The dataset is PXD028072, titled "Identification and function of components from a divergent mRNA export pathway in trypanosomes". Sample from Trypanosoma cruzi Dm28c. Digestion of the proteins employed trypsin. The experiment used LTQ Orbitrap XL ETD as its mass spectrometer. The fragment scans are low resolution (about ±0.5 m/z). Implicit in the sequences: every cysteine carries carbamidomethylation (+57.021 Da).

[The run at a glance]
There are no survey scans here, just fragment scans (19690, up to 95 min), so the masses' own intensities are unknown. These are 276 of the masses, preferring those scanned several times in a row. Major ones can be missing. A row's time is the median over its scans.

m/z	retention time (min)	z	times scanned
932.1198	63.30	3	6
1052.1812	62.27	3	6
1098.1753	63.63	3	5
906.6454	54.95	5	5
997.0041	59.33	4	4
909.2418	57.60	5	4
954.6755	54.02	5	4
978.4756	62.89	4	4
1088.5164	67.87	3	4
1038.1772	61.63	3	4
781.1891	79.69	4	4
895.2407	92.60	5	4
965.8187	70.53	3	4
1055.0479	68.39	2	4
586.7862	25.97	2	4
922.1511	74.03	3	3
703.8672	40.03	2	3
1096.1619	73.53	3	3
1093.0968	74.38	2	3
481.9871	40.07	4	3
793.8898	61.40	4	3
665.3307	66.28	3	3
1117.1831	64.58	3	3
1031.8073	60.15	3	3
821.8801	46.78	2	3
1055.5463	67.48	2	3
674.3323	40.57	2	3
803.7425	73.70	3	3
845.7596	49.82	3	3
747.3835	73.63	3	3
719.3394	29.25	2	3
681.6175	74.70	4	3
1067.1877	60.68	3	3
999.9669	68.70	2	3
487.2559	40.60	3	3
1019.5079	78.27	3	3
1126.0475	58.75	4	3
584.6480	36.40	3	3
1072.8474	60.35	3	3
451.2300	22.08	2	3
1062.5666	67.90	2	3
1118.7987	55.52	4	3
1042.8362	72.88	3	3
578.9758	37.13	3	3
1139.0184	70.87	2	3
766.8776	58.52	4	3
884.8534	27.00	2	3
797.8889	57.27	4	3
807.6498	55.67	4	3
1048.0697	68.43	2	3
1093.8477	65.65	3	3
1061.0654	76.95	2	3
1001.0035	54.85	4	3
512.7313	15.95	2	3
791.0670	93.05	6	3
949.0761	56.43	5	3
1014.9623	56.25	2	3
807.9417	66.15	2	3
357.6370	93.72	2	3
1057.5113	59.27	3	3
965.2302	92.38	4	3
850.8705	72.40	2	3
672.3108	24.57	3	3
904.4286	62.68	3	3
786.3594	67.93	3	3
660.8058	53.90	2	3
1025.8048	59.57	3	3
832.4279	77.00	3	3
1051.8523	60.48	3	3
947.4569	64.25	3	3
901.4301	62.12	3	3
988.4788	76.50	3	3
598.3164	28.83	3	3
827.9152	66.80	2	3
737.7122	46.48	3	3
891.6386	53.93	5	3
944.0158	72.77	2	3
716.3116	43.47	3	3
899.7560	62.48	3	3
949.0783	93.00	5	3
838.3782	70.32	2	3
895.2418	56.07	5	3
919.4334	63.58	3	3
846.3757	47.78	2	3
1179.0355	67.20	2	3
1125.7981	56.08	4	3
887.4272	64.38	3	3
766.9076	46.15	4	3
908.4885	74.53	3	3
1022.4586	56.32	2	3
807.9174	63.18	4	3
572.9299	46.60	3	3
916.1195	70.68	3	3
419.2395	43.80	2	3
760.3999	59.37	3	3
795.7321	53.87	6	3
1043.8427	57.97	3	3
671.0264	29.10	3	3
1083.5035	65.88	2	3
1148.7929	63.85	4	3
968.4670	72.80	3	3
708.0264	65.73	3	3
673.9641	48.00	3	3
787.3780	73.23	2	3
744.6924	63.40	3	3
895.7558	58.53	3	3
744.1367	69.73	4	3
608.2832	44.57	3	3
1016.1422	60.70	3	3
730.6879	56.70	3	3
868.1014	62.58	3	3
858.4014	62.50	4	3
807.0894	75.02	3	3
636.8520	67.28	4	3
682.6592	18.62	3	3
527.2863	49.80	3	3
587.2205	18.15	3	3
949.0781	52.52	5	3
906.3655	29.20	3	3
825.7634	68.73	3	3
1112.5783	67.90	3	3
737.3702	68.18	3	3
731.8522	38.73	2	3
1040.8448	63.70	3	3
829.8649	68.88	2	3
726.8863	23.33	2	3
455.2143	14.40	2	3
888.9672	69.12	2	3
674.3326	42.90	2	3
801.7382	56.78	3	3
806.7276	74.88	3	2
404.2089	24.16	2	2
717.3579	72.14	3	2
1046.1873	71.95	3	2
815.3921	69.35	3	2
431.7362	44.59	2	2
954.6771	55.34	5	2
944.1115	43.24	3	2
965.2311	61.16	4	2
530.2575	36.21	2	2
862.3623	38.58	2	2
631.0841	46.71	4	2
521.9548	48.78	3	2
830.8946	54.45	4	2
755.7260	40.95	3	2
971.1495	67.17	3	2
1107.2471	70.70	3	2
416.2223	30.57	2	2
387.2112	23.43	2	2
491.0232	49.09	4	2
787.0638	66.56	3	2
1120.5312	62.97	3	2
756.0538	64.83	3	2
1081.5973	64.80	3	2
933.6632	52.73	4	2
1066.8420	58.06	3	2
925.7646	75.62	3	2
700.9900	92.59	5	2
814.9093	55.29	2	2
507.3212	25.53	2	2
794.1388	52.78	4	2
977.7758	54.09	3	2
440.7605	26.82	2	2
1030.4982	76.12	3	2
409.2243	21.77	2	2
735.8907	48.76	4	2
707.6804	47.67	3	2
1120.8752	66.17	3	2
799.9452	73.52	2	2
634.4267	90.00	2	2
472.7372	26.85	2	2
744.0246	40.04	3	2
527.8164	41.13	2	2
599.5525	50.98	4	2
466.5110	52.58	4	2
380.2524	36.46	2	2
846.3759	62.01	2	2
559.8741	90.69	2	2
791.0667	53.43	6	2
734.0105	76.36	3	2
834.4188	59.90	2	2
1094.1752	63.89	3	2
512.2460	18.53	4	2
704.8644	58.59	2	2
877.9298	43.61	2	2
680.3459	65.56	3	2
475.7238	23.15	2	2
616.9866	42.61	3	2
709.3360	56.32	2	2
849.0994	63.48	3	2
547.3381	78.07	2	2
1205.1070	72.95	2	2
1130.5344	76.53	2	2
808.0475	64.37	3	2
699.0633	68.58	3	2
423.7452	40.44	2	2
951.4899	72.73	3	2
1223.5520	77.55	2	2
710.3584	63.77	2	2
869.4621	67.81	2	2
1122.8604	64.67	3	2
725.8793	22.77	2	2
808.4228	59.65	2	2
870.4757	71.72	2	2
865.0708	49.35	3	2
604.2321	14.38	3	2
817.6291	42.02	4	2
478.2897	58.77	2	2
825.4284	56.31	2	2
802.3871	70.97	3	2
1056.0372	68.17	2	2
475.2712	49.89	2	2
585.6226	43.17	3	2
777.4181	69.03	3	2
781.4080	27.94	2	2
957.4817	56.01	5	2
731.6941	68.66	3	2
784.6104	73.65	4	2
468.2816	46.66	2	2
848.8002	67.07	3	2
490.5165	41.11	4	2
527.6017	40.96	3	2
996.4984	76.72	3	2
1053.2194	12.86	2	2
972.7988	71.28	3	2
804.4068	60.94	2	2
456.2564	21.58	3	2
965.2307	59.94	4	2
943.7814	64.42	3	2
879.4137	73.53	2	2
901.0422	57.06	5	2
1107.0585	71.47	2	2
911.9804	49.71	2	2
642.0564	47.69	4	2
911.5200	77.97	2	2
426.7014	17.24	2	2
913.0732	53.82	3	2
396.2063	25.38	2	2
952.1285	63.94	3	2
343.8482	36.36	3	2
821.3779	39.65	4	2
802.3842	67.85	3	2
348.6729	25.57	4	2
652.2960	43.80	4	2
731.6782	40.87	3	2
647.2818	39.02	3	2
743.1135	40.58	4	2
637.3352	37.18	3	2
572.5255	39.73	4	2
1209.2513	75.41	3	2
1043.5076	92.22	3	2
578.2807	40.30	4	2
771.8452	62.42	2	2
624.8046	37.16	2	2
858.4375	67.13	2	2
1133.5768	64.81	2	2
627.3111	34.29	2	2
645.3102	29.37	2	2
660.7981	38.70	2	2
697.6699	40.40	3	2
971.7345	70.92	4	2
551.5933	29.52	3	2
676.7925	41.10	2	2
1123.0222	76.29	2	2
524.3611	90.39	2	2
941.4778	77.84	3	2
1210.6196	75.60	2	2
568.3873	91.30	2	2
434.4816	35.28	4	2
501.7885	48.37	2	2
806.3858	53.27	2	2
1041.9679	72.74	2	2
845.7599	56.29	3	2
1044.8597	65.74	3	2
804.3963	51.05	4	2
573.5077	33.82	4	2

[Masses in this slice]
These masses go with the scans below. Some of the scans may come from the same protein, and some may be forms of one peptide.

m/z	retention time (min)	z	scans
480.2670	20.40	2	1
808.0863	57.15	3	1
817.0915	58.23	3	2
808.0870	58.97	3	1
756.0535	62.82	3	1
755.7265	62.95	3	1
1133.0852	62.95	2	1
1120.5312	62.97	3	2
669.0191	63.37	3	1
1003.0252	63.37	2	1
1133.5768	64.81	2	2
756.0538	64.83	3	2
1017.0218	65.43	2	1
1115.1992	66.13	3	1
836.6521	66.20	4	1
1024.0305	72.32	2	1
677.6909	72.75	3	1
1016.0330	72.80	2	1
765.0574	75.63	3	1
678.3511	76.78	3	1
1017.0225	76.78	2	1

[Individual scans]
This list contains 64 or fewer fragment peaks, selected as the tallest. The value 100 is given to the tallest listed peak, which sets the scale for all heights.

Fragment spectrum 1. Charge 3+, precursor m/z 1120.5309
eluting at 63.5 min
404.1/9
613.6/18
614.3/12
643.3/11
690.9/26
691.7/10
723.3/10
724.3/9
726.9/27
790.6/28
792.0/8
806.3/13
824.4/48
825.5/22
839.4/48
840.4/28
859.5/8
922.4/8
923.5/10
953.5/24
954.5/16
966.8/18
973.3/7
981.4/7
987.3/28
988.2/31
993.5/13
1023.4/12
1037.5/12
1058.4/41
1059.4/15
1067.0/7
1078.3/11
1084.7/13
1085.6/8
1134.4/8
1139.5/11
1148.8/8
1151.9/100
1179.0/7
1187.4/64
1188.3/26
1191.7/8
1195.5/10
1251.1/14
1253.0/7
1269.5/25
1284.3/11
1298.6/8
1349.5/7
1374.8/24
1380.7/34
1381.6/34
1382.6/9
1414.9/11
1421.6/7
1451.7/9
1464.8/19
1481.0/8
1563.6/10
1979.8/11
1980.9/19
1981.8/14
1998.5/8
Identified fragments: 839.4 [y7+]; 953.5 [y8+]; 1084.7 [y9+]; 1380.7 [y12+]; 690.9 [y12++]; 1451.7 [y13+]; 790.6 [y14++]; 1151.9 [y20++]; 1187.4 [y21++]; 824.4 [b6+]; 987.3 [b7+]; 1058.4 [b8+]; 1979.8 [b16+]; 643.3 [b5-H2O+]; 806.3 [b6-H2O+]; 981.4 [b16-H2O++]; 1195.5 [y10-NH3+ or b20-H2O++]; 825.5 [b6+ M+1]; 840.4 [y7+ M+1]; 954.5 [y8+ M+1]; 1059.4 [b8+ M+1]; 1085.6 [y9+ M+1]; 1381.6 [y12+ M+1]
Call: [Acetyl]-SQQM[Oxidation]QYYAPQQQLQQAPAQMNPEPDLLR
Estimated confidence: fairly confident
Source protein: U-rich RNA-binding protein UBP-2 (TCDM_14059, V5BNA6)

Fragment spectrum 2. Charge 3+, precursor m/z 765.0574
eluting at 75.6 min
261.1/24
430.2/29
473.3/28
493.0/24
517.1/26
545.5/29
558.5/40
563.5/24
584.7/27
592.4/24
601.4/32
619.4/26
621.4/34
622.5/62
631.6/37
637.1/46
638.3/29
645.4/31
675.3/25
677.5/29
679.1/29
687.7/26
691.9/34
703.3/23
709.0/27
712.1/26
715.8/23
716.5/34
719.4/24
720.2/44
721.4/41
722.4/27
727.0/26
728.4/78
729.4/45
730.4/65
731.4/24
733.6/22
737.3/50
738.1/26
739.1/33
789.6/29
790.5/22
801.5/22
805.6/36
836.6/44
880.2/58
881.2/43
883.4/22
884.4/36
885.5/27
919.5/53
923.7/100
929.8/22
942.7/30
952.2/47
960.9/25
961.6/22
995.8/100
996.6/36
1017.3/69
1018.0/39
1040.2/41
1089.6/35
Identified fragments: 261.1 [y2+]; 601.4 [y5+]; 805.6 [y7+]; 919.5 [y8+]; 1089.6 [y10+]; 545.5 [y10++]; 737.3 [y14++]; 836.6 [y16++]; 880.2 [y17++]; 923.7 [y18++]; 952.2 [y19++]; 995.8 [y20++]; 631.6 [b13++]; 960.9 [b19++]; 1017.3 [b20++]; 430.2 [b4-H2O+]; 675.3 [b7-H2O+]; 558.5 [b11-H2O++]; 679.1 [b14-H2O++]; 517.1 [y9++ or b5-H2O+]; 622.5 [b6+ or b13-H2O++]
Call: [Formyl]-FQSGSSAQQAIAGLNGFNILNK
Estimated confidence: leaning
Other contenders: FQS[Formyl]GSSAQQAIAGLNGFNILNK - doubtful
Positional isomers that this scan does not fully resolve.
Source protein: U-rich RNA-binding protein UBP-2 (TCDM_14059, V5BNA6), if the peptide is right

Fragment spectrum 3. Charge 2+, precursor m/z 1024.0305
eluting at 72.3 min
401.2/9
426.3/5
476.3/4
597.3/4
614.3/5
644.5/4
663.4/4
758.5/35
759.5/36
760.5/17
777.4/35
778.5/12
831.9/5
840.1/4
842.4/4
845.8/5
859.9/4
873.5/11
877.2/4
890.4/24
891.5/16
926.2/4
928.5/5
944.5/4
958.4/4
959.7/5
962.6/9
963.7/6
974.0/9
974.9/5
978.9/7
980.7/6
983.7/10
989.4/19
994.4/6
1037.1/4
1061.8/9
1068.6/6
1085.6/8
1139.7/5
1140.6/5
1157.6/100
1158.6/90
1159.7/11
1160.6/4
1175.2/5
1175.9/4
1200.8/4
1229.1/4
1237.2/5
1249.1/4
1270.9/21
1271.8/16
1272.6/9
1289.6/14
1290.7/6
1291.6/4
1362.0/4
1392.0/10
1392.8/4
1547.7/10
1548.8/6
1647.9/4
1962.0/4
Identified fragments: 644.5 [y5+]; 759.5 [y6+]; 1157.6 [y10+]; 1270.9 [y11+]; 1547.7 [y13+]; 401.2 [b3+]; 614.3 [b5+]; 777.4 [b6+]; 890.4 [b7+]; 1139.7 [y10-H2O+]; 597.3 [b5-NH3+]; 873.5 [b7-NH3+]; 760.5 [y6+ M+1]; 778.5 [b6+ M+1]; 891.5 [b7+ M+1]; 1158.6 [y10+ M+1]; 1271.8 [y11+ M+1]; 1548.8 [y13+ M+1]
Call: [Delta:H(2)C(2)]-NLM[Oxidation]VNYIPTTVDEVQLR
Estimated confidence: fairly confident
Source protein: U-rich RNA-binding protein UBP-2 (TCDM_14059, V5BNA6)

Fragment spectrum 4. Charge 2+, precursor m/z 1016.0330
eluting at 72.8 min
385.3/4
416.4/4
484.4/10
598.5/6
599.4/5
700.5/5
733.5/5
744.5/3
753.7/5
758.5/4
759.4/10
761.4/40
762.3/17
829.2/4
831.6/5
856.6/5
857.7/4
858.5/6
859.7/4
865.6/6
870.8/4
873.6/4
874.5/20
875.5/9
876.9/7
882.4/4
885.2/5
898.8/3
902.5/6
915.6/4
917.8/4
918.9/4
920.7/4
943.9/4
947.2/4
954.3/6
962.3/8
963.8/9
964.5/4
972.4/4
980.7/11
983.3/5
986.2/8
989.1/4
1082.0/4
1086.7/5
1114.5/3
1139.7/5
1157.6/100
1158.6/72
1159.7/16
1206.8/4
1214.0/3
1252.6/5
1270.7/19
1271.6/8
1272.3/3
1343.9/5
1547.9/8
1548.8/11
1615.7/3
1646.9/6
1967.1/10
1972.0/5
Compared with scan 3, the neutral mass is about 16.00 Da lighter. Recurring here: scan 3's y6+, y10+, y11+ and y13+. Shifted by that mass: that scan's b3+ to 385.3, b5+ to 598.5, b6+ to 761.4, b7+ to 874.5.
Identified fragments: 416.4 [y3+]; 759.4 [y6+]; 858.5 [y7+]; 1157.6 [y10+]; 1270.7 [y11+]; 1547.9 [y13+]; 1646.9 [y14+]; 385.3 [b3+]; 484.4 [b4+]; 598.5 [b5+]; 761.4 [b6+]; 874.5 [b7+]; 1615.7 [b14+]; 1139.7 [y10-H2O+]; 744.5 [b6-NH3+]; 856.6 [b7-H2O+]; 733.5 [a6+]; 762.3 [b6+ M+1]; 859.7 [y7+ M+1]; 875.5 [b7+ M+1]; 1158.6 [y10+ M+1]; 1271.6 [y11+ M+1]
Call: [Delta:H(2)C(2)]-NLMVNYIPTTVDEVQLR
Estimated confidence: fairly confident
Source protein: U-rich RNA-binding protein UBP-2 (TCDM_14059, V5BNA6)

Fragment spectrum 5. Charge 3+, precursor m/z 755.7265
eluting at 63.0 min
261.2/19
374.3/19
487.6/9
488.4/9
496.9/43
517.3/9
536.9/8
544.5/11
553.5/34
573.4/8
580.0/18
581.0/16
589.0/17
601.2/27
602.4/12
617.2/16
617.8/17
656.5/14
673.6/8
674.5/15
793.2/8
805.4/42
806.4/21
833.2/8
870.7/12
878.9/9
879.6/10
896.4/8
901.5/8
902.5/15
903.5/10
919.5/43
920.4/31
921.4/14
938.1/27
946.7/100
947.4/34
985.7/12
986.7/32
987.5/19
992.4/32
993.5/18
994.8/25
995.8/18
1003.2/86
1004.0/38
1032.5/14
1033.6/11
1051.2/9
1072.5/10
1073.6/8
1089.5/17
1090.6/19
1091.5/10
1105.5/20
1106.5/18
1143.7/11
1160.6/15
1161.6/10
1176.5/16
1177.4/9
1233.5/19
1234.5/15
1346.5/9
Identified fragments: 261.2 [y2+]; 374.3 [y3+]; 601.2 [y5+]; 805.4 [y7+]; 919.5 [y8+]; 1032.5 [y9+]; 1089.5 [y10+]; 1160.6 [y11+]; 793.2 [b8+]; 992.4 [b10+]; 496.9 [b10++]; 1105.5 [b11+]; 553.5 [b11++]; 1176.5 [b12+]; 589.0 [b12++]; 1233.5 [b13+]; 617.2 [b13++]; 673.6 [b14++]; 833.2 [b17++]; 946.7 [b19++]; 1003.2 [b20++]; 901.5 [y8-H2O+]; 1072.5 [y10-NH3+]; 986.7 [y20-H2O++]; 580.0 [b12-H2O++]; 602.4 [y5+ M+1]; 806.4 [y7+ M+1]; 920.4 [y8+ M+1]; 993.5 [b10+ M+1]; 1033.6 [y9+ M+1]; 1073.6 [y10-NH3+ M+1]; 1161.6 [y11+ M+1]; 1177.4 [b12+ M+1]; 1234.5 [b13+ M+1]
Call: FQSGSSAQQAIAGLNGFNILNK
Estimated confidence: confident
Source protein: U-rich RNA-binding protein UBP-2 (TCDM_14059, V5BNA6)

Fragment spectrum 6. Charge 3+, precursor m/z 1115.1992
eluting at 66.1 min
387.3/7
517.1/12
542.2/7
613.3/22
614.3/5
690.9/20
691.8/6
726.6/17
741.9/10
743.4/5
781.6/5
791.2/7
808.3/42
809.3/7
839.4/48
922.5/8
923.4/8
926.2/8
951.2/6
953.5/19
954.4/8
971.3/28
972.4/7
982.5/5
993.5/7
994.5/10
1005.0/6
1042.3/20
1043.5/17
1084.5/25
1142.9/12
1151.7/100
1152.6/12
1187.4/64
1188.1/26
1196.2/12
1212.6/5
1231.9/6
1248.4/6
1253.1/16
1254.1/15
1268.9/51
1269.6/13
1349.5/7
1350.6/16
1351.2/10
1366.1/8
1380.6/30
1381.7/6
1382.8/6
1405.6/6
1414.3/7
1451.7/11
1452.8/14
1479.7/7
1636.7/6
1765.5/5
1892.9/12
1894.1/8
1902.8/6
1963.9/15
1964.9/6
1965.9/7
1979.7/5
Relative to scan 1, the neutral mass is about 16.00 Da lighter. Recurring here: that scan's y7+, y8+, y9+, y12+, y12++, y13+, y20++ and y21++. Shifted by that mass: that scan's b6+ to 808.3, b7+ to 971.3, b8+ to 1042.3, b16+ to 1963.9.
Identified fragments: 613.3 [y5+]; 839.4 [y7+]; 953.5 [y8+]; 1084.5 [y9+]; 1212.6 [y10+]; 1380.6 [y12+]; 690.9 [y12++]; 1451.7 [y13+]; 726.6 [y13++]; 1151.7 [y20++]; 1187.4 [y21++]; 1268.9 [y22++]; 1350.6 [y23++]; 1414.3 [y24++]; 1479.7 [y25++]; 517.1 [b4+]; 808.3 [b6+]; 971.3 [b7+]; 1042.3 [b8+]; 1636.7 [b13+]; 1892.9 [b15+]; 1963.9 [b16+]; 982.5 [b16++]; 1196.2 [b20++]; 1253.1 [b21++]; 1366.1 [b23++]; 791.2 [b6-NH3+]; 614.3 [y5+ M+1]; 809.3 [b6+ M+1]; 954.4 [y8+ M+1]; 972.4 [b7+ M+1]; 1381.7 [y12+ M+1]; 1964.9 [b16+ M+1]
Call: [Acetyl]-SQQMQYYAPQQQLQQAPAQMNPEPDLLR
Estimated confidence: confident
Source protein: U-rich RNA-binding protein UBP-2 (TCDM_14059, V5BNA6)

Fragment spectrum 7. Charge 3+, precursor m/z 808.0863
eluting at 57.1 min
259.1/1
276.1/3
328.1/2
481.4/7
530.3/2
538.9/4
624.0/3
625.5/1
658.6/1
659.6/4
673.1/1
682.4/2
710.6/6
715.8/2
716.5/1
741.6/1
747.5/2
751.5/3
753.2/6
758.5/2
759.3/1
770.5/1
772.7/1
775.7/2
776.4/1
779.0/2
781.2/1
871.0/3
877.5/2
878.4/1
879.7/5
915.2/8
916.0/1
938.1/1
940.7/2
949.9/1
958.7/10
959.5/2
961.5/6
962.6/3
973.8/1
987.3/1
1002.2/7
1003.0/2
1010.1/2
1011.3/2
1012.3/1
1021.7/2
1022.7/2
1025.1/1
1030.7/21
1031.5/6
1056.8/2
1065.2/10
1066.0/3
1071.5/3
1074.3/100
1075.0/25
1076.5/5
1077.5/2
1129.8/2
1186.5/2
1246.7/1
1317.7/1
Identified fragments: 961.5 [y8+]; 481.4 [y8++]; 1076.5 [y9+]; 538.9 [y9++]; 624.0 [y11++]; 659.6 [y12++]; 879.7 [y16++]; 915.2 [y17++]; 958.7 [y18++]; 1002.2 [y19++]; 1030.7 [y20++]; 1074.3 [y21++]; 276.1 [b2+]; 1065.2 [y21-H2O++]; 962.6 [y8+ M+1]; 1077.5 [y9+ M+1]
Call: FQSGSSAQQAIAGLN[Deamidated]GFNILNKR
Estimated confidence: tentative
Other contenders: FQSGSSAQQAIAGLNGFN[Deamidated]ILNKR - doubtful; FQSGSSAQQAIAGLNGFNILN[Deamidated]KR - doubtful
Positional isomers that this scan does not fully resolve.
Source protein: U-rich RNA-binding protein UBP-2 (TCDM_14059, V5BNA6)

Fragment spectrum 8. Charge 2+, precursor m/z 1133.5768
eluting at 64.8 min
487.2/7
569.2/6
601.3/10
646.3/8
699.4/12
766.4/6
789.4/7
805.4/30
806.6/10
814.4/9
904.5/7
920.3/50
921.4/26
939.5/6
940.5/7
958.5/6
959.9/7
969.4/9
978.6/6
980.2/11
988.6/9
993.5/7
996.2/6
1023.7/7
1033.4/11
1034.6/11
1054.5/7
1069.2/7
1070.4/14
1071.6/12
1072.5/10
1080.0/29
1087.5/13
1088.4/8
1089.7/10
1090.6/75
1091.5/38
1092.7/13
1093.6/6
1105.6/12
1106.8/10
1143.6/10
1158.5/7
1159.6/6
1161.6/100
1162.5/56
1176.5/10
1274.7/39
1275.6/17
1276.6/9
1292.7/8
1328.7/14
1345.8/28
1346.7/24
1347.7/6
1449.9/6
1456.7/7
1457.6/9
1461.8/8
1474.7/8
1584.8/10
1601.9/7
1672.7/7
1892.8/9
Against scan 5, this peptide measures about 0.98 Da heavier. Recurring here: that scan's b11+, b12+, y5+ and y7+.
Identified fragments: 487.2 [y4+]; 601.3 [y5+]; 805.4 [y7+]; 920.3 [y8+]; 1033.4 [y9+]; 1090.6 [y10+]; 1161.6 [y11+]; 1274.7 [y12+]; 1345.8 [y13+]; 1601.9 [y15+]; 1672.7 [y16+]; 996.2 [y20++]; 921.4 [b9+]; 1105.6 [b11+]; 1176.5 [b12+]; 1461.8 [b15+]; 1892.8 [b19+]; 1143.6 [y11-H2O+]; 1456.7 [y14-NH3+]; 1584.8 [y15-NH3+]; 904.5 [b9-NH3+]; 1087.5 [b11-H2O+]; 1158.5 [b12-H2O+]; 1328.7 [y13-NH3+ or b14-H2O+]; 1091.5 [y10+ M+1]; 1106.8 [b11+ M+1]; 1162.5 [y11+ M+1]; 1275.6 [y12+ M+1]
Call: FQSGSSAQQAIAGLN[Deamidated]GFNILNK
Estimated confidence: confident
Source protein: U-rich RNA-binding protein UBP-2 (TCDM_14059, V5BNA6)

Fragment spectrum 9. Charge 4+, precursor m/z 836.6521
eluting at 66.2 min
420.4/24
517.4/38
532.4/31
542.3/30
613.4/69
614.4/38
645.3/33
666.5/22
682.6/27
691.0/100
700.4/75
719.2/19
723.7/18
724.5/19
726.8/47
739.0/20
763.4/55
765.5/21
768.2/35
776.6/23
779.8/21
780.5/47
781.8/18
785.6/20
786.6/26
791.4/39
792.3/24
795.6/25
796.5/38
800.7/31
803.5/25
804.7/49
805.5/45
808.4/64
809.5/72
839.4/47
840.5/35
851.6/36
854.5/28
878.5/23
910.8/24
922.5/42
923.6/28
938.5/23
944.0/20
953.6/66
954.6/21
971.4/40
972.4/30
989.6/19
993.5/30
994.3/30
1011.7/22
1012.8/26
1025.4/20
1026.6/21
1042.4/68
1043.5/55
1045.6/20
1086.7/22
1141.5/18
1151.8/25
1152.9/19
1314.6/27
Same neutral mass as scan 6, in a different charge state and at about the same time. Shared peaks include that scan's b6+, b7+, b8+, y5+, y7+, y8+, y12++ and y20++.
Identified fragments: 613.4 [y5+]; 839.4 [y7+]; 420.4 [y7++]; 953.6 [y8+]; 691.0 [y12++]; 854.5 [y15++]; 1151.8 [y20++]; 517.4 [b4+]; 645.3 [b5+]; 808.4 [b6+]; 971.4 [b7+]; 1042.4 [b8+]; 724.5 [y6-H2O+]; 1025.4 [b8-NH3+]; 954.6 [y8+ M+1]; 972.4 [b7+ M+1]; 1043.5 [b8+ M+1]
Call: [Acetyl]-SQQMQYYAPQQQLQQAPAQMNPEPDLLR
Estimated confidence: fairly confident
Source protein: U-rich RNA-binding protein UBP-2 (TCDM_14059, V5BNA6)

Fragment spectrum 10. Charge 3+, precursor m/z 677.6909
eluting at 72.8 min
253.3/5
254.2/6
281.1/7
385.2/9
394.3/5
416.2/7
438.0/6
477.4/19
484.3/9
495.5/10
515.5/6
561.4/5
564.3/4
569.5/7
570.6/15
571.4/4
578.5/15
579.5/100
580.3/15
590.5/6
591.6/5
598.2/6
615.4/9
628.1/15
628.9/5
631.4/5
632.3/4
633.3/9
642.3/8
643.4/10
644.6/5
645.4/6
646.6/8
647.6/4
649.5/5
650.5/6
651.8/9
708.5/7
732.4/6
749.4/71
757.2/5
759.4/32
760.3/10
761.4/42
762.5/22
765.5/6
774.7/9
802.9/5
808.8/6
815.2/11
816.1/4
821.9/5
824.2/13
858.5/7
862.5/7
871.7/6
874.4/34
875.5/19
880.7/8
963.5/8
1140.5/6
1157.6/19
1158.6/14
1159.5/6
The same neutral mass as scan 4, in a different charge state and at about the same time. Shared peaks include scan 4's b4+, b5+, b6+, b7+, y3+, y6+, y7+ and y10+.
Identified fragments: 416.2 [y3+]; 515.5 [y4+]; 759.4 [y6+]; 858.5 [y7+]; 1157.6 [y10+]; 579.5 [y10++]; 774.7 [y13++]; 824.2 [y14++]; 254.2 [b2+]; 385.2 [b3+]; 484.3 [b4+]; 598.2 [b5+]; 761.4 [b6+]; 874.4 [b7+]; 880.7 [y15-H2O++]; 477.4 [b8-H2O++]; 578.5 [b10-H2O++]; 628.1 [b11-H2O++]; 760.3 [y6+ M+1]; 762.5 [b6+ M+1]; 875.5 [b7+ M+1]; 1158.6 [y10+ M+1]
Call: [Delta:H(2)C(2)]-NLMVNYIPTTVDEVQLR
Estimated confidence: fairly confident
Source protein: U-rich RNA-binding protein UBP-2 (TCDM_14059, V5BNA6)

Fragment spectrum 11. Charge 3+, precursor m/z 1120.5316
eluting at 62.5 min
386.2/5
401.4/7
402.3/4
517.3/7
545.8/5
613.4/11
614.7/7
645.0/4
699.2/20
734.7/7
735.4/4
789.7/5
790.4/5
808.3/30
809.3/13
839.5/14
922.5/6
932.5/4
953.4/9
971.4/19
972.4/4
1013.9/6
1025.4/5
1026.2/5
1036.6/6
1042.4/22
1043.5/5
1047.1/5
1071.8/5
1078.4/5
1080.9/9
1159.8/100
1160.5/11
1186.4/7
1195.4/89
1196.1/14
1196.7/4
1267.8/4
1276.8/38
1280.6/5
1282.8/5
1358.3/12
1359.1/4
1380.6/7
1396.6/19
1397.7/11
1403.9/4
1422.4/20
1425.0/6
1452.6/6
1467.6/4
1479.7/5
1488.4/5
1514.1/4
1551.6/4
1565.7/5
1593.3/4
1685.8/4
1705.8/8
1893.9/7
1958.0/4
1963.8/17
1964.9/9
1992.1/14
Against scan 9, this peptide measures about 15.99 Da heavier. The peaks in common include scan 9's b4+, b6+, b7+, b8+, y5+, y7+ and y8+. Shifted by that mass, divided by the ion's charge: scan 9's y12++ to 699.2, y20++ to 1159.8.
Identified fragments: 401.4 [y3+]; 613.4 [y5+]; 839.5 [y7+]; 953.4 [y8+]; 614.7 [y10++]; 1396.6 [y12+]; 699.2 [y12++]; 1467.6 [y13+]; 1047.1 [y18++]; 1159.8 [y20++]; 1195.4 [y21++]; 1276.8 [y22++]; 1358.3 [y23++]; 1422.4 [y24++]; 1551.6 [y26++]; 386.2 [b3+]; 517.3 [b4+]; 808.3 [b6+]; 971.4 [b7+]; 1042.4 [b8+]; 1963.8 [b16+]; 1593.3 [b27++]; 1705.8 [y15-H2O+]; 790.4 [b6-H2O+]; 1025.4 [b8-NH3+]; 809.3 [b6+ M+1]; 972.4 [b7+ M+1]; 1043.5 [b8+ M+1]; 1397.7 [y12+ M+1]
Call: [Acetyl]-SQQMQYYAPQQQLQQAPAQM[Oxidation]NPEPDLLR
Estimated confidence: confident
Source protein: U-rich RNA-binding protein UBP-2 (TCDM_14059, V5BNA6)

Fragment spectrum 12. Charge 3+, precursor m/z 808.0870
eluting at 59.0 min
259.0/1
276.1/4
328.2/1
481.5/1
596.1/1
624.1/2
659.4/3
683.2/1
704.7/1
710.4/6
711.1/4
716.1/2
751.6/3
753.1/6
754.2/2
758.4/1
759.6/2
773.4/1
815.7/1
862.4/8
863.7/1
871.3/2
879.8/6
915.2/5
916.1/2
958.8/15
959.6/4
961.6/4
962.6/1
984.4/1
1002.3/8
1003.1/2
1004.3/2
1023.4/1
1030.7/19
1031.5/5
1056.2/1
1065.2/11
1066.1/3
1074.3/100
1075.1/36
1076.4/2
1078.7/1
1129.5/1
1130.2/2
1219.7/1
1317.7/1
Identified fragments: 659.4 [y12++]; 716.1 [y13++]; 751.6 [y14++]; 879.8 [y16++]; 915.2 [y17++]; 958.8 [y18++]; 1002.3 [y19++]; 1030.7 [y20++]; 1074.3 [y21++]; 276.1 [b2+]; 1065.2 [y21-H2O++]
Call: FQSGSSAQQAIAGLNGFNILN[Deamidated]KR
Estimated confidence: tentative
Other contenders: FQSGSSAQQAIAGLNGFN[Deamidated]ILNKR - doubtful; FQSGSSAQQAIAGLN[Deamidated]GFNILNKR - doubtful
Positional isomers that this scan does not fully resolve.
Source protein: U-rich RNA-binding protein UBP-2 (TCDM_14059, V5BNA6)

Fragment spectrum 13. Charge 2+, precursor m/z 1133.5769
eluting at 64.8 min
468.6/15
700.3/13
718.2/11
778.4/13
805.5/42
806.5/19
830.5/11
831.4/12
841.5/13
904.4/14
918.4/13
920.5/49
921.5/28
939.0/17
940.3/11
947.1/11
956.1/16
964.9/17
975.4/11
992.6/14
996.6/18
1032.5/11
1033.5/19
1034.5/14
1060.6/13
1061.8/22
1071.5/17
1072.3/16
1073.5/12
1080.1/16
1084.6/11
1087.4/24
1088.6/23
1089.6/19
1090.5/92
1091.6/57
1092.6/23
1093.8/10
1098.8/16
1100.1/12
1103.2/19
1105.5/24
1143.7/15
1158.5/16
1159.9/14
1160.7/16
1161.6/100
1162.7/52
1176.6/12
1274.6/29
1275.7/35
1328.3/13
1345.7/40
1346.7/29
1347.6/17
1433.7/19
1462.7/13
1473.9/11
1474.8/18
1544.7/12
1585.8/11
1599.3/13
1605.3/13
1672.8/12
The same precursor as scan 8 and at about the same time. Recurring here: that scan's y7+, y8+, y9+, y10+, y11+, y12+, y13+ and y16+.
Identified fragments: 805.5 [y7+]; 920.5 [y8+]; 1033.5 [y9+]; 1090.5 [y10+]; 1161.6 [y11+]; 1274.6 [y12+]; 1345.7 [y13+]; 1473.9 [y14+]; 1672.8 [y16+]; 992.6 [b10+]; 1105.5 [b11+]; 1176.6 [b12+]; 904.4 [b9-NH3+]; 975.4 [b10-NH3+]; 1087.4 [b11-H2O+]; 1158.5 [b12-H2O+]; 1433.7 [a15+]; 806.5 [y7+ M+1]; 921.5 [y8+ M+1]; 1034.5 [y9+ M+1]; 1091.6 [y10+ M+1]; 1162.7 [y11+ M+1]
Call: FQSGSSAQQAIAGLN[Deamidated]GFNILNK
Estimated confidence: leaning
Other contenders: FQSGSSAQQAIAGLNGFN[Deamidated]ILNK - doubtful
Positional isomers that this scan does not fully resolve.
Source protein: U-rich RNA-binding protein UBP-2 (TCDM_14059, V5BNA6)

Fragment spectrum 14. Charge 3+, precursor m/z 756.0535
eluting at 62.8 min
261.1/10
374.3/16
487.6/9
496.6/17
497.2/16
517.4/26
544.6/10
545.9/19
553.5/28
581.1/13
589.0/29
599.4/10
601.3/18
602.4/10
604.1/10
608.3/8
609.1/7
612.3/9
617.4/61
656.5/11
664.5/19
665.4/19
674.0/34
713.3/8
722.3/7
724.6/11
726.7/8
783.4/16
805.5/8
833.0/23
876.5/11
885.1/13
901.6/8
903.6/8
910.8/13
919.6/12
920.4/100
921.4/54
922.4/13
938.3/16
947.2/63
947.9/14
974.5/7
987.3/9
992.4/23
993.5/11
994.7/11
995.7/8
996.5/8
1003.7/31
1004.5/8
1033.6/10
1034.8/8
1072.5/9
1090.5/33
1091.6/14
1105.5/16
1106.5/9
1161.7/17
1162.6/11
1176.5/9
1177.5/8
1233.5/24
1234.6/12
The same neutral mass as scan 8, at another charge, but 2 min earlier. Shared peaks include that scan's b11+, b12+, y5+, y7+, y8+, y9+, y10+ and y11+.
Identified fragments: 261.1 [y2+]; 374.3 [y3+]; 601.3 [y5+]; 805.5 [y7+]; 920.4 [y8+]; 1033.6 [y9+]; 517.4 [y9++]; 1090.5 [y10+]; 545.9 [y10++]; 1161.7 [y11+]; 992.4 [b10+]; 1105.5 [b11+]; 553.5 [b11++]; 1176.5 [b12+]; 589.0 [b12++]; 1233.5 [b13+]; 617.4 [b13++]; 674.0 [b14++]; 947.2 [b19++]; 1003.7 [b20++]; 1072.5 [y10-H2O+]; 974.5 [b10-H2O+]; 608.3 [b13-H2O++]; 722.3 [b15-H2O++]; 993.5 [b10+ M+1]; 1091.6 [y10+ M+1]; 1106.5 [b11+ M+1]; 1162.6 [y11+ M+1]; 1177.5 [b12+ M+1]; 1234.6 [b13+ M+1]
Call: FQSGSSAQQAIAGLN[Deamidated]GFNILNK
Estimated confidence: fairly confident
Source protein: U-rich RNA-binding protein UBP-2 (TCDM_14059, V5BNA6)

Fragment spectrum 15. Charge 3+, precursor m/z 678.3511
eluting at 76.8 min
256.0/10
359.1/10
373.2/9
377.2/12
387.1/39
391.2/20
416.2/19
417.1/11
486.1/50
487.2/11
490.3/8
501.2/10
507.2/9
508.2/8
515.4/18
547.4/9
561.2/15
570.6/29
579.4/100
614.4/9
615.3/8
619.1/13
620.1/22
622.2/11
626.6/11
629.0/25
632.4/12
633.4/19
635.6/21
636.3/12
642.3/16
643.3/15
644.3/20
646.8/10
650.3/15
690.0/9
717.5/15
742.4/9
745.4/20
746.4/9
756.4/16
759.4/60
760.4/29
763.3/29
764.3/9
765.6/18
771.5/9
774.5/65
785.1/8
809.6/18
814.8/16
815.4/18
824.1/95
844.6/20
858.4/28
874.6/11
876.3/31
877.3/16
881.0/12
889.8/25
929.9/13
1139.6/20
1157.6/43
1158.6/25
Relative to scan 4, the neutral mass is about 1.98 Da heavier. The peaks in common include that scan's y3+, y6+, y7+ and y10+.
Identified fragments: 416.2 [y3+]; 515.4 [y4+]; 644.3 [y5+]; 759.4 [y6+]; 858.4 [y7+]; 1157.6 [y10+]; 579.4 [y10++]; 717.5 [y12++]; 774.5 [y13++]; 824.1 [y14++]; 256.0 [b2+]; 387.1 [b3+]; 486.1 [b4+]; 763.3 [b6+]; 876.3 [b7+]; 809.6 [b14++]; 929.9 [b16++]; 742.4 [y6-NH3+]; 359.1 [a3+]; 760.4 [y6+ M+1]; 764.3 [b6+ M+1]; 877.3 [b7+ M+1]; 1158.6 [y10+ M+1]
Call: [Formyl]-NLMVNYIPTTVDEVQLR
Estimated confidence: leaning
Source protein: U-rich RNA-binding protein UBP-2 (TCDM_14059, V5BNA6), if the peptide is right

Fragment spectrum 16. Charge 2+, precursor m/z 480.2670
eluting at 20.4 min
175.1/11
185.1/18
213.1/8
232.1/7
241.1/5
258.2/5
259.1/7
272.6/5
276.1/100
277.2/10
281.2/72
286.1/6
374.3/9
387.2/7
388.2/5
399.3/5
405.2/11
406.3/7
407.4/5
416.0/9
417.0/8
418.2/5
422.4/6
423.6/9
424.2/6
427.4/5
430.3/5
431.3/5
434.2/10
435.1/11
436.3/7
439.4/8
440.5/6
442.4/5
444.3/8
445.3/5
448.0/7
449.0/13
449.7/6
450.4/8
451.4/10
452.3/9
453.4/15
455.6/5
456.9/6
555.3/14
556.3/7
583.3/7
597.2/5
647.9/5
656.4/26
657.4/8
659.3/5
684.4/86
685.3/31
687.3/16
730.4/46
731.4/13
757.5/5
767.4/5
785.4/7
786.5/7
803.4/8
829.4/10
Identified fragments: 175.1 [y1+]; 276.1 [y2+]; 405.2 [y3+]; 281.2 [y4++]; 374.3 [y6++]; 213.1 [b2+]; 399.3 [b4+]; 555.3 [b5+]; 684.4 [b6+]; 785.4 [b7+]; 258.2 [y2-H2O+]; 259.1 [y2-NH3+]; 387.2 [y3-H2O+]; 659.3 [y5-NH3+]; 730.4 [y6-NH3+]; 829.4 [y7-NH3+]; 767.4 [b7-H2O+]; 185.1 [a2+]; 656.4 [a6+]; 685.3 [b6+ M+1]; 731.4 [y6-NH3+ M+1]
Call: IVADRETR
Estimated confidence: fairly confident
Source protein: U-rich RNA-binding protein UBP-2 (TCDM_14059, V5BNA6)

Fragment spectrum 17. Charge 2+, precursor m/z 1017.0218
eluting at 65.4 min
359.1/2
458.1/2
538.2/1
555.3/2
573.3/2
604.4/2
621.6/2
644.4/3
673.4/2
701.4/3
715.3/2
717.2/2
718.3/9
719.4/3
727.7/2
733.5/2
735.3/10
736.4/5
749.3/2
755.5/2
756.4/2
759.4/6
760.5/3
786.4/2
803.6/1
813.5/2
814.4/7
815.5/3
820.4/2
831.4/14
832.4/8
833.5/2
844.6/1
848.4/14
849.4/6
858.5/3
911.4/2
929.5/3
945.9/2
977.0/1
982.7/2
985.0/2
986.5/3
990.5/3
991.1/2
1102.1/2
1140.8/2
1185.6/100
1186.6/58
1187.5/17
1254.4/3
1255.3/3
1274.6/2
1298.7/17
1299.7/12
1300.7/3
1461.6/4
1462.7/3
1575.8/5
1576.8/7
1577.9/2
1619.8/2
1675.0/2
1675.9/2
Identified fragments: 644.4 [y5+]; 759.4 [y6+]; 858.5 [y7+]; 1185.6 [y10+]; 1298.7 [y11+]; 1461.6 [y12+]; 1575.8 [y13+]; 735.3 [b6+]; 848.4 [b7+]; 1274.6 [b11+]; 555.3 [b5-NH3+]; 718.3 [b6-NH3+]; 831.4 [b7-NH3+]; 719.4 [b6-NH3+ M+1]; 736.4 [b6+ M+1]; 760.5 [y6+ M+1]; 832.4 [b7-NH3+ M+1]; 849.4 [b7+ M+1]; 1186.6 [y10+ M+1]; 1299.7 [y11+ M+1]; 1462.7 [y12+ M+1]
Call: NLMVNYIPT[Formyl]TVDEVQLR
Estimated confidence: tentative
Other contenders: NLMVNYIPTT[Formyl]VDEVQLR - tentative
Positional isomers that this scan does not fully resolve.
Source protein: U-rich RNA-binding protein UBP-2 (TCDM_14059, V5BNA6)

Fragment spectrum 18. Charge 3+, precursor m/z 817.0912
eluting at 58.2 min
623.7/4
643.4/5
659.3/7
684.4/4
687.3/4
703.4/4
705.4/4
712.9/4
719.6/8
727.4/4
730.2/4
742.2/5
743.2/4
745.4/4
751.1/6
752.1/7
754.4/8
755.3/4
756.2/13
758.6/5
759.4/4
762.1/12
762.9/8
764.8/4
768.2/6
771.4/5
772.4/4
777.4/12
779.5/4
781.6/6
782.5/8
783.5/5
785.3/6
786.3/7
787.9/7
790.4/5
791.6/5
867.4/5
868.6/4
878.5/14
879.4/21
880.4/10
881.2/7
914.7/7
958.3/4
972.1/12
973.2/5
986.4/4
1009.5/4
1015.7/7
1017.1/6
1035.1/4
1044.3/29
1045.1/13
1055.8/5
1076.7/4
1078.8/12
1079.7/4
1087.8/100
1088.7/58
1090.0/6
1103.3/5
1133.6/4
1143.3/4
Identified fragments: 643.4 [y5+]; 879.4 [y16++]; 972.1 [y18++]; 1044.3 [y20++]; 1087.8 [y21++]; 1133.6 [b11+]; 1078.8 [y21-H2O++]
Call: FQSGSS[Formyl]AQQAIAGLNGFNILNKR
Estimated confidence: doubtful
Other contenders: FQSGS[Formyl]SAQQAIAGLNGFNILNKR - doubtful
Positional isomers that this scan does not fully resolve.
Source protein: U-rich RNA-binding protein UBP-2 (TCDM_14059, V5BNA6), if the peptide is right

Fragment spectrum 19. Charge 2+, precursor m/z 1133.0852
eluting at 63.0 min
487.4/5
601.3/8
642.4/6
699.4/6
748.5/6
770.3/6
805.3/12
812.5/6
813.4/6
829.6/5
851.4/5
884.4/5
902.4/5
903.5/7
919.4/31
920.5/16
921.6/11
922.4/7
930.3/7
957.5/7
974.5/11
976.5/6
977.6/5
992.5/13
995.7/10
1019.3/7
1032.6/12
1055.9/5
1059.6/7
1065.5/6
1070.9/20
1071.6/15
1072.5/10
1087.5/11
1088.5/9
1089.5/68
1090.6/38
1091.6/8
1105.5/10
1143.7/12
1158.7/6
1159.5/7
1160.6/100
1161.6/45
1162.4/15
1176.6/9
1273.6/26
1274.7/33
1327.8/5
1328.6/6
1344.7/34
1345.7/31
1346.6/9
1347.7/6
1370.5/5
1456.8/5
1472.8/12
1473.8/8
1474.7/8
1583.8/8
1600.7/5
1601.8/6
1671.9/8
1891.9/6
The same neutral mass as scan 5, in a different charge state and at about the same time. The peaks in common include that scan's b11+, b12+, y5+, y7+, y8+, y9+, y10+ and y11+.
Identified fragments: 487.4 [y4+]; 601.3 [y5+]; 748.5 [y6+]; 805.3 [y7+]; 919.4 [y8+]; 1032.6 [y9+]; 1089.5 [y10+]; 1160.6 [y11+]; 1273.6 [y12+]; 1344.7 [y13+]; 1472.8 [y14+]; 1600.7 [y15+]; 1671.9 [y16+]; 995.7 [y20++]; 1059.6 [y21++]; 992.5 [b10+]; 1105.5 [b11+]; 1176.6 [b12+]; 1346.6 [b14+]; 1891.9 [b19+]; 902.4 [y8-NH3+]; 1071.6 [y10-H2O+]; 1327.8 [y13-NH3+]; 1583.8 [y15-NH3+]; 903.5 [b9-H2O+]; 974.5 [b10-H2O+]; 1087.5 [b11-H2O+]; 1159.5 [b12-NH3+]; 1328.6 [b14-H2O+]; 920.5 [y8+ M+1]; 1088.5 [b11-H2O+ M+1]; 1090.6 [y10+ M+1]; 1161.6 [y11+ M+1]; 1345.7 [y13+ M+1]; 1347.7 [b14+ M+1]; 1473.8 [y14+ M+1]; 1601.8 [y15+ M+1]
Call: FQSGSSAQQAIAGLNGFNILNK
Estimated confidence: confident
Source protein: U-rich RNA-binding protein UBP-2 (TCDM_14059, V5BNA6)

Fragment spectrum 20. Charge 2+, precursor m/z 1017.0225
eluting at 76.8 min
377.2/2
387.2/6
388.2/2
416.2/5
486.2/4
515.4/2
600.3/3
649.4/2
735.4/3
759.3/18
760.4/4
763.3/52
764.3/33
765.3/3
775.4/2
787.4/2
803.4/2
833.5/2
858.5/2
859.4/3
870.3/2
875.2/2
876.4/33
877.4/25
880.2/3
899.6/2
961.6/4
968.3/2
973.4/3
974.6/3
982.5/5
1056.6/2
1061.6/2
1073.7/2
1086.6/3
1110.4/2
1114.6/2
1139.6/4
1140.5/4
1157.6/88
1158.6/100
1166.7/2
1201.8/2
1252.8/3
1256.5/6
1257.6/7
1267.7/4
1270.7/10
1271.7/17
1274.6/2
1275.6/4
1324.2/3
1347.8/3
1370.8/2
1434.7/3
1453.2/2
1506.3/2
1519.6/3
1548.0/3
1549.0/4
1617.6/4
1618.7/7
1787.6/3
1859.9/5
Relative to scan 4, this peptide measures about 1.98 Da heavier. Recurring here: scan 4's y3+, y6+, y10+ and y11+.
Identified fragments: 416.2 [y3+]; 515.4 [y4+]; 759.3 [y6+]; 1157.6 [y10+]; 1270.7 [y11+]; 387.2 [b3+]; 486.2 [b4+]; 600.3 [b5+]; 763.3 [b6+]; 876.4 [b7+]; 973.4 [b8+]; 1274.6 [b11+]; 1617.6 [b14+]; 1139.6 [y10-H2O+]; 1252.8 [y11-H2O+]; 859.4 [b7-NH3+]; 1056.6 [b9-H2O+]; 1158.6 [b10-NH3+]; 1256.5 [b11-H2O+]; 1257.6 [b11-NH3+]; 735.4 [a6+]; 388.2 [b3+ M+1]; 760.4 [y6+ M+1]; 764.3 [b6+ M+1]
Call: [Formyl]-NLMVNYIPTTVDEVQLR
Estimated confidence: fairly confident
Source protein: U-rich RNA-binding protein UBP-2 (TCDM_14059, V5BNA6)

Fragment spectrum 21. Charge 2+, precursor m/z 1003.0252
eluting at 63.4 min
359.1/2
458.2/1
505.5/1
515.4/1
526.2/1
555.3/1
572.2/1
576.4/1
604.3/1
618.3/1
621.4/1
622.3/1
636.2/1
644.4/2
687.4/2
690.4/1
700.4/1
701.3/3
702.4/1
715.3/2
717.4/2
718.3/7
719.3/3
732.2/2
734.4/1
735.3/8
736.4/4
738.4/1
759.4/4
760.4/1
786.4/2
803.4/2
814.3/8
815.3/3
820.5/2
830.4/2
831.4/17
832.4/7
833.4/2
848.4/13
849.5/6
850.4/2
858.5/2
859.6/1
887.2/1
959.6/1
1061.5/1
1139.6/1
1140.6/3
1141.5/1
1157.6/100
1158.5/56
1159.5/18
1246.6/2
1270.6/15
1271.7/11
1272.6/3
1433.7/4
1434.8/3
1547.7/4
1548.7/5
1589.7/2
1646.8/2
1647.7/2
Compared with scan 10, the neutral mass is about 26.02 Da lighter. The peaks in common include scan 10's y6+, y7+ and y10+. Shifted by that mass: scan 10's b3+ to 359.1, b6+ to 735.3, b7+ to 848.4.
Identified fragments: 759.4 [y6+]; 858.5 [y7+]; 1157.6 [y10+]; 1270.6 [y11+]; 1433.7 [y12+]; 1547.7 [y13+]; 1646.8 [y14+]; 359.1 [b3+]; 735.3 [b6+]; 848.4 [b7+]; 1246.6 [b11+]; 1140.6 [y10-NH3+]; 718.3 [b6-NH3+]; 830.4 [b7-H2O+]; 831.4 [b7-NH3+]; 719.3 [b6-NH3+ M+1]; 736.4 [b6+ M+1]; 760.4 [y6+ M+1]; 832.4 [b7-NH3+ M+1]; 849.5 [b7+ M+1]; 859.6 [y7+ M+1]; 1141.5 [y10-NH3+ M+1]; 1158.5 [y10+ M+1]; 1271.7 [y11+ M+1]; 1434.8 [y12+ M+1]; 1548.7 [y13+ M+1]; 1647.7 [y14+ M+1]
Call: NLMVNYIPTTVDEVQLR
Estimated confidence: confident
Source protein: U-rich RNA-binding protein UBP-2 (TCDM_14059, V5BNA6)

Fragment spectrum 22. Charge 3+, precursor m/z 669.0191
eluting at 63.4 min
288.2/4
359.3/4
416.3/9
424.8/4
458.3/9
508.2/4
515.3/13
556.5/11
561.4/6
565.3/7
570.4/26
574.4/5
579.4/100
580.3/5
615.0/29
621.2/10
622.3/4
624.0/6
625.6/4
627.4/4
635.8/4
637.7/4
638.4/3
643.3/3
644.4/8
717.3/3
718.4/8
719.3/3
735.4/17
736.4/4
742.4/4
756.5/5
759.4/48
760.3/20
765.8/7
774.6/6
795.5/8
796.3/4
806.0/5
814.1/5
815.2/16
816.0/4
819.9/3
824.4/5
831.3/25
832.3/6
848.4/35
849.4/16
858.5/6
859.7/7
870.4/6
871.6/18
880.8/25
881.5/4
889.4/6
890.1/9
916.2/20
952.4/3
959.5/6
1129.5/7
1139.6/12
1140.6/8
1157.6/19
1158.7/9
The same neutral mass as scan 21, in a different charge state and at about the same time. Recurring here: that scan's b6+, b7+, y6+, y7+ and y10+.
Identified fragments: 288.2 [y2+]; 416.3 [y3+]; 515.3 [y4+]; 644.4 [y5+]; 759.4 [y6+]; 858.5 [y7+]; 959.5 [y8+]; 1157.6 [y10+]; 579.4 [y10++]; 635.8 [y11++]; 774.6 [y13++]; 889.4 [y15++]; 458.3 [b4+]; 735.4 [b6+]; 848.4 [b7+]; 574.4 [b10++]; 624.0 [b11++]; 795.5 [b14++]; 916.2 [b16++]; 742.4 [y6-NH3+]; 1139.6 [y10-H2O+]; 570.4 [y10-H2O++]; 815.2 [y14-H2O++]; 718.4 [b6-NH3+]; 831.3 [b7-NH3+]; 615.0 [b11-H2O++]; 719.3 [b6-NH3+ M+1]; 736.4 [b6+ M+1]; 760.3 [y6+ M+1]; 832.3 [b7-NH3+ M+1]; 849.4 [b7+ M+1]; 1140.6 [y10-H2O+ M+1]; 1158.7 [y10+ M+1]
Call: NLMVNYIPTTVDEVQLR
Estimated confidence: confident
Source protein: U-rich RNA-binding protein UBP-2 (TCDM_14059, V5BNA6)

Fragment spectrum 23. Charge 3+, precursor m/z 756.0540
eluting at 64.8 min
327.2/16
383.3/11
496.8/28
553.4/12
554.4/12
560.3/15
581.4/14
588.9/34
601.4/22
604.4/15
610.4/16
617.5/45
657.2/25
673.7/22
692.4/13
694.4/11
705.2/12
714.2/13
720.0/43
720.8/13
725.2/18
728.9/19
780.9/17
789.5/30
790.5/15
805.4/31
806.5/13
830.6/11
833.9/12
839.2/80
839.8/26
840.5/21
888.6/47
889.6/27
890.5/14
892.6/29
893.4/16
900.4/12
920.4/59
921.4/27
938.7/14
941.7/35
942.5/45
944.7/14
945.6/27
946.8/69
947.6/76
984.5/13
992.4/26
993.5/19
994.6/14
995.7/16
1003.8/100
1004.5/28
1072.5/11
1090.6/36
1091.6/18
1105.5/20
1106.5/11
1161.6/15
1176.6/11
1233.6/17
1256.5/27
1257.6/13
The same neutral mass as scan 8, at another charge and at about the same time. Recurring here: scan 8's b11+, b12+, y5+, y7+, y8+, y10+ and y11+.
Identified fragments: 601.4 [y5+]; 805.4 [y7+]; 920.4 [y8+]; 1090.6 [y10+]; 1161.6 [y11+]; 581.4 [y11++]; 992.4 [b10+]; 1105.5 [b11+]; 553.4 [b11++]; 1176.6 [b12+]; 588.9 [b12++]; 1233.6 [b13+]; 617.5 [b13++]; 946.8 [b19++]; 1003.8 [b20++]; 1072.5 [y10-H2O+]; 673.7 [b14++ or y13++]; 806.5 [y7+ M+1]; 993.5 [b10+ M+1]; 1091.6 [y10+ M+1]; 1106.5 [b11+ M+1]
Call: FQSGSSAQQAIAGLN[Deamidated]GFNILNK
Estimated confidence: leaning
Other contenders: FQSGSSAQQAIAGLNGFN[Deamidated]ILNK - doubtful
Positional isomers that this scan does not fully resolve.
Source protein: U-rich RNA-binding protein UBP-2 (TCDM_14059, V5BNA6), if the peptide is right

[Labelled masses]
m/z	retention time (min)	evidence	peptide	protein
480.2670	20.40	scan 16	IVADRETR	U-rich RNA-binding protein UBP-2 (V5BNA6)
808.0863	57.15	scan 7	FQSGSSAQQAIAGLN[Deamidated]GFNILNKR (site uncertain)	U-rich RNA-binding protein UBP-2 (V5BNA6)
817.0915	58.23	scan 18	FQSGSS[Formyl]AQQAIAGLNGFNILNKR (only a guess)	U-rich RNA-binding protein UBP-2 (V5BNA6), if the peptide is right
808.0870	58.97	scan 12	FQSGSSAQQAIAGLNGFNILN[Deamidated]KR (site uncertain)	U-rich RNA-binding protein UBP-2 (V5BNA6)
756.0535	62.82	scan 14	FQSGSSAQQAIAGLN[Deamidated]GFNILNK	U-rich RNA-binding protein UBP-2 (V5BNA6)
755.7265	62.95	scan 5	FQSGSSAQQAIAGLNGFNILNK	U-rich RNA-binding protein UBP-2 (V5BNA6)
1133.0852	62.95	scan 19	FQSGSSAQQAIAGLNGFNILNK	U-rich RNA-binding protein UBP-2 (V5BNA6)
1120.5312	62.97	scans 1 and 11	[Acetyl]-SQQMQYYAPQQQLQQAPAQM[Oxidation]NPEPDLLR	U-rich RNA-binding protein UBP-2 (V5BNA6)
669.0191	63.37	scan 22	NLMVNYIPTTVDEVQLR	U-rich RNA-binding protein UBP-2 (V5BNA6)
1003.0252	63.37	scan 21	NLMVNYIPTTVDEVQLR	U-rich RNA-binding protein UBP-2 (V5BNA6)
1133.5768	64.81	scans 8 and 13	FQSGSSAQQAIAGLN[Deamidated]GFNILNK	U-rich RNA-binding protein UBP-2 (V5BNA6)
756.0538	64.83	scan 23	FQSGSSAQQAIAGLN[Deamidated]GFNILNK (uncertain)	U-rich RNA-binding protein UBP-2 (V5BNA6), if the peptide is right
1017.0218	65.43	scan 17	NLMVNYIPT[Formyl]TVDEVQLR (site uncertain)	U-rich RNA-binding protein UBP-2 (V5BNA6)
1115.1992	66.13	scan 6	[Acetyl]-SQQMQYYAPQQQLQQAPAQMNPEPDLLR	U-rich RNA-binding protein UBP-2 (V5BNA6)
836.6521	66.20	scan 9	[Acetyl]-SQQMQYYAPQQQLQQAPAQMNPEPDLLR	U-rich RNA-binding protein UBP-2 (V5BNA6)
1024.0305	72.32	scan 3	[Delta:H(2)C(2)]-NLM[Oxidation]VNYIPTTVDEVQLR	U-rich RNA-binding protein UBP-2 (V5BNA6)
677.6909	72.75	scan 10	[Delta:H(2)C(2)]-NLMVNYIPTTVDEVQLR	U-rich RNA-binding protein UBP-2 (V5BNA6)
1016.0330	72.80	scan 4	[Delta:H(2)C(2)]-NLMVNYIPTTVDEVQLR	U-rich RNA-binding protein UBP-2 (V5BNA6)
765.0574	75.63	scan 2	[Formyl]-FQSGSSAQQAIAGLNGFNILNK (uncertain)	U-rich RNA-binding protein UBP-2 (V5BNA6), if the peptide is right
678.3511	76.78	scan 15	[Formyl]-NLMVNYIPTTVDEVQLR (uncertain)	U-rich RNA-binding protein UBP-2 (V5BNA6), if the peptide is right
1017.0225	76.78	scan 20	[Formyl]-NLMVNYIPTTVDEVQLR	U-rich RNA-binding protein UBP-2 (V5BNA6)

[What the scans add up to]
- Scans 1, 3, 4, 5, 6, 7, 8, 9, 10, 11, 12, 13, 14, 16, 17, 19, 20, 21 and 22: 5 peptides of U-rich RNA-binding protein UBP-2 (TCDM_14059, V5BNA6). These scans cover residues 2-46, 60-67 and 77-99 of its 166 residues. Scans 2, 15, 18 and 23 may belong here too.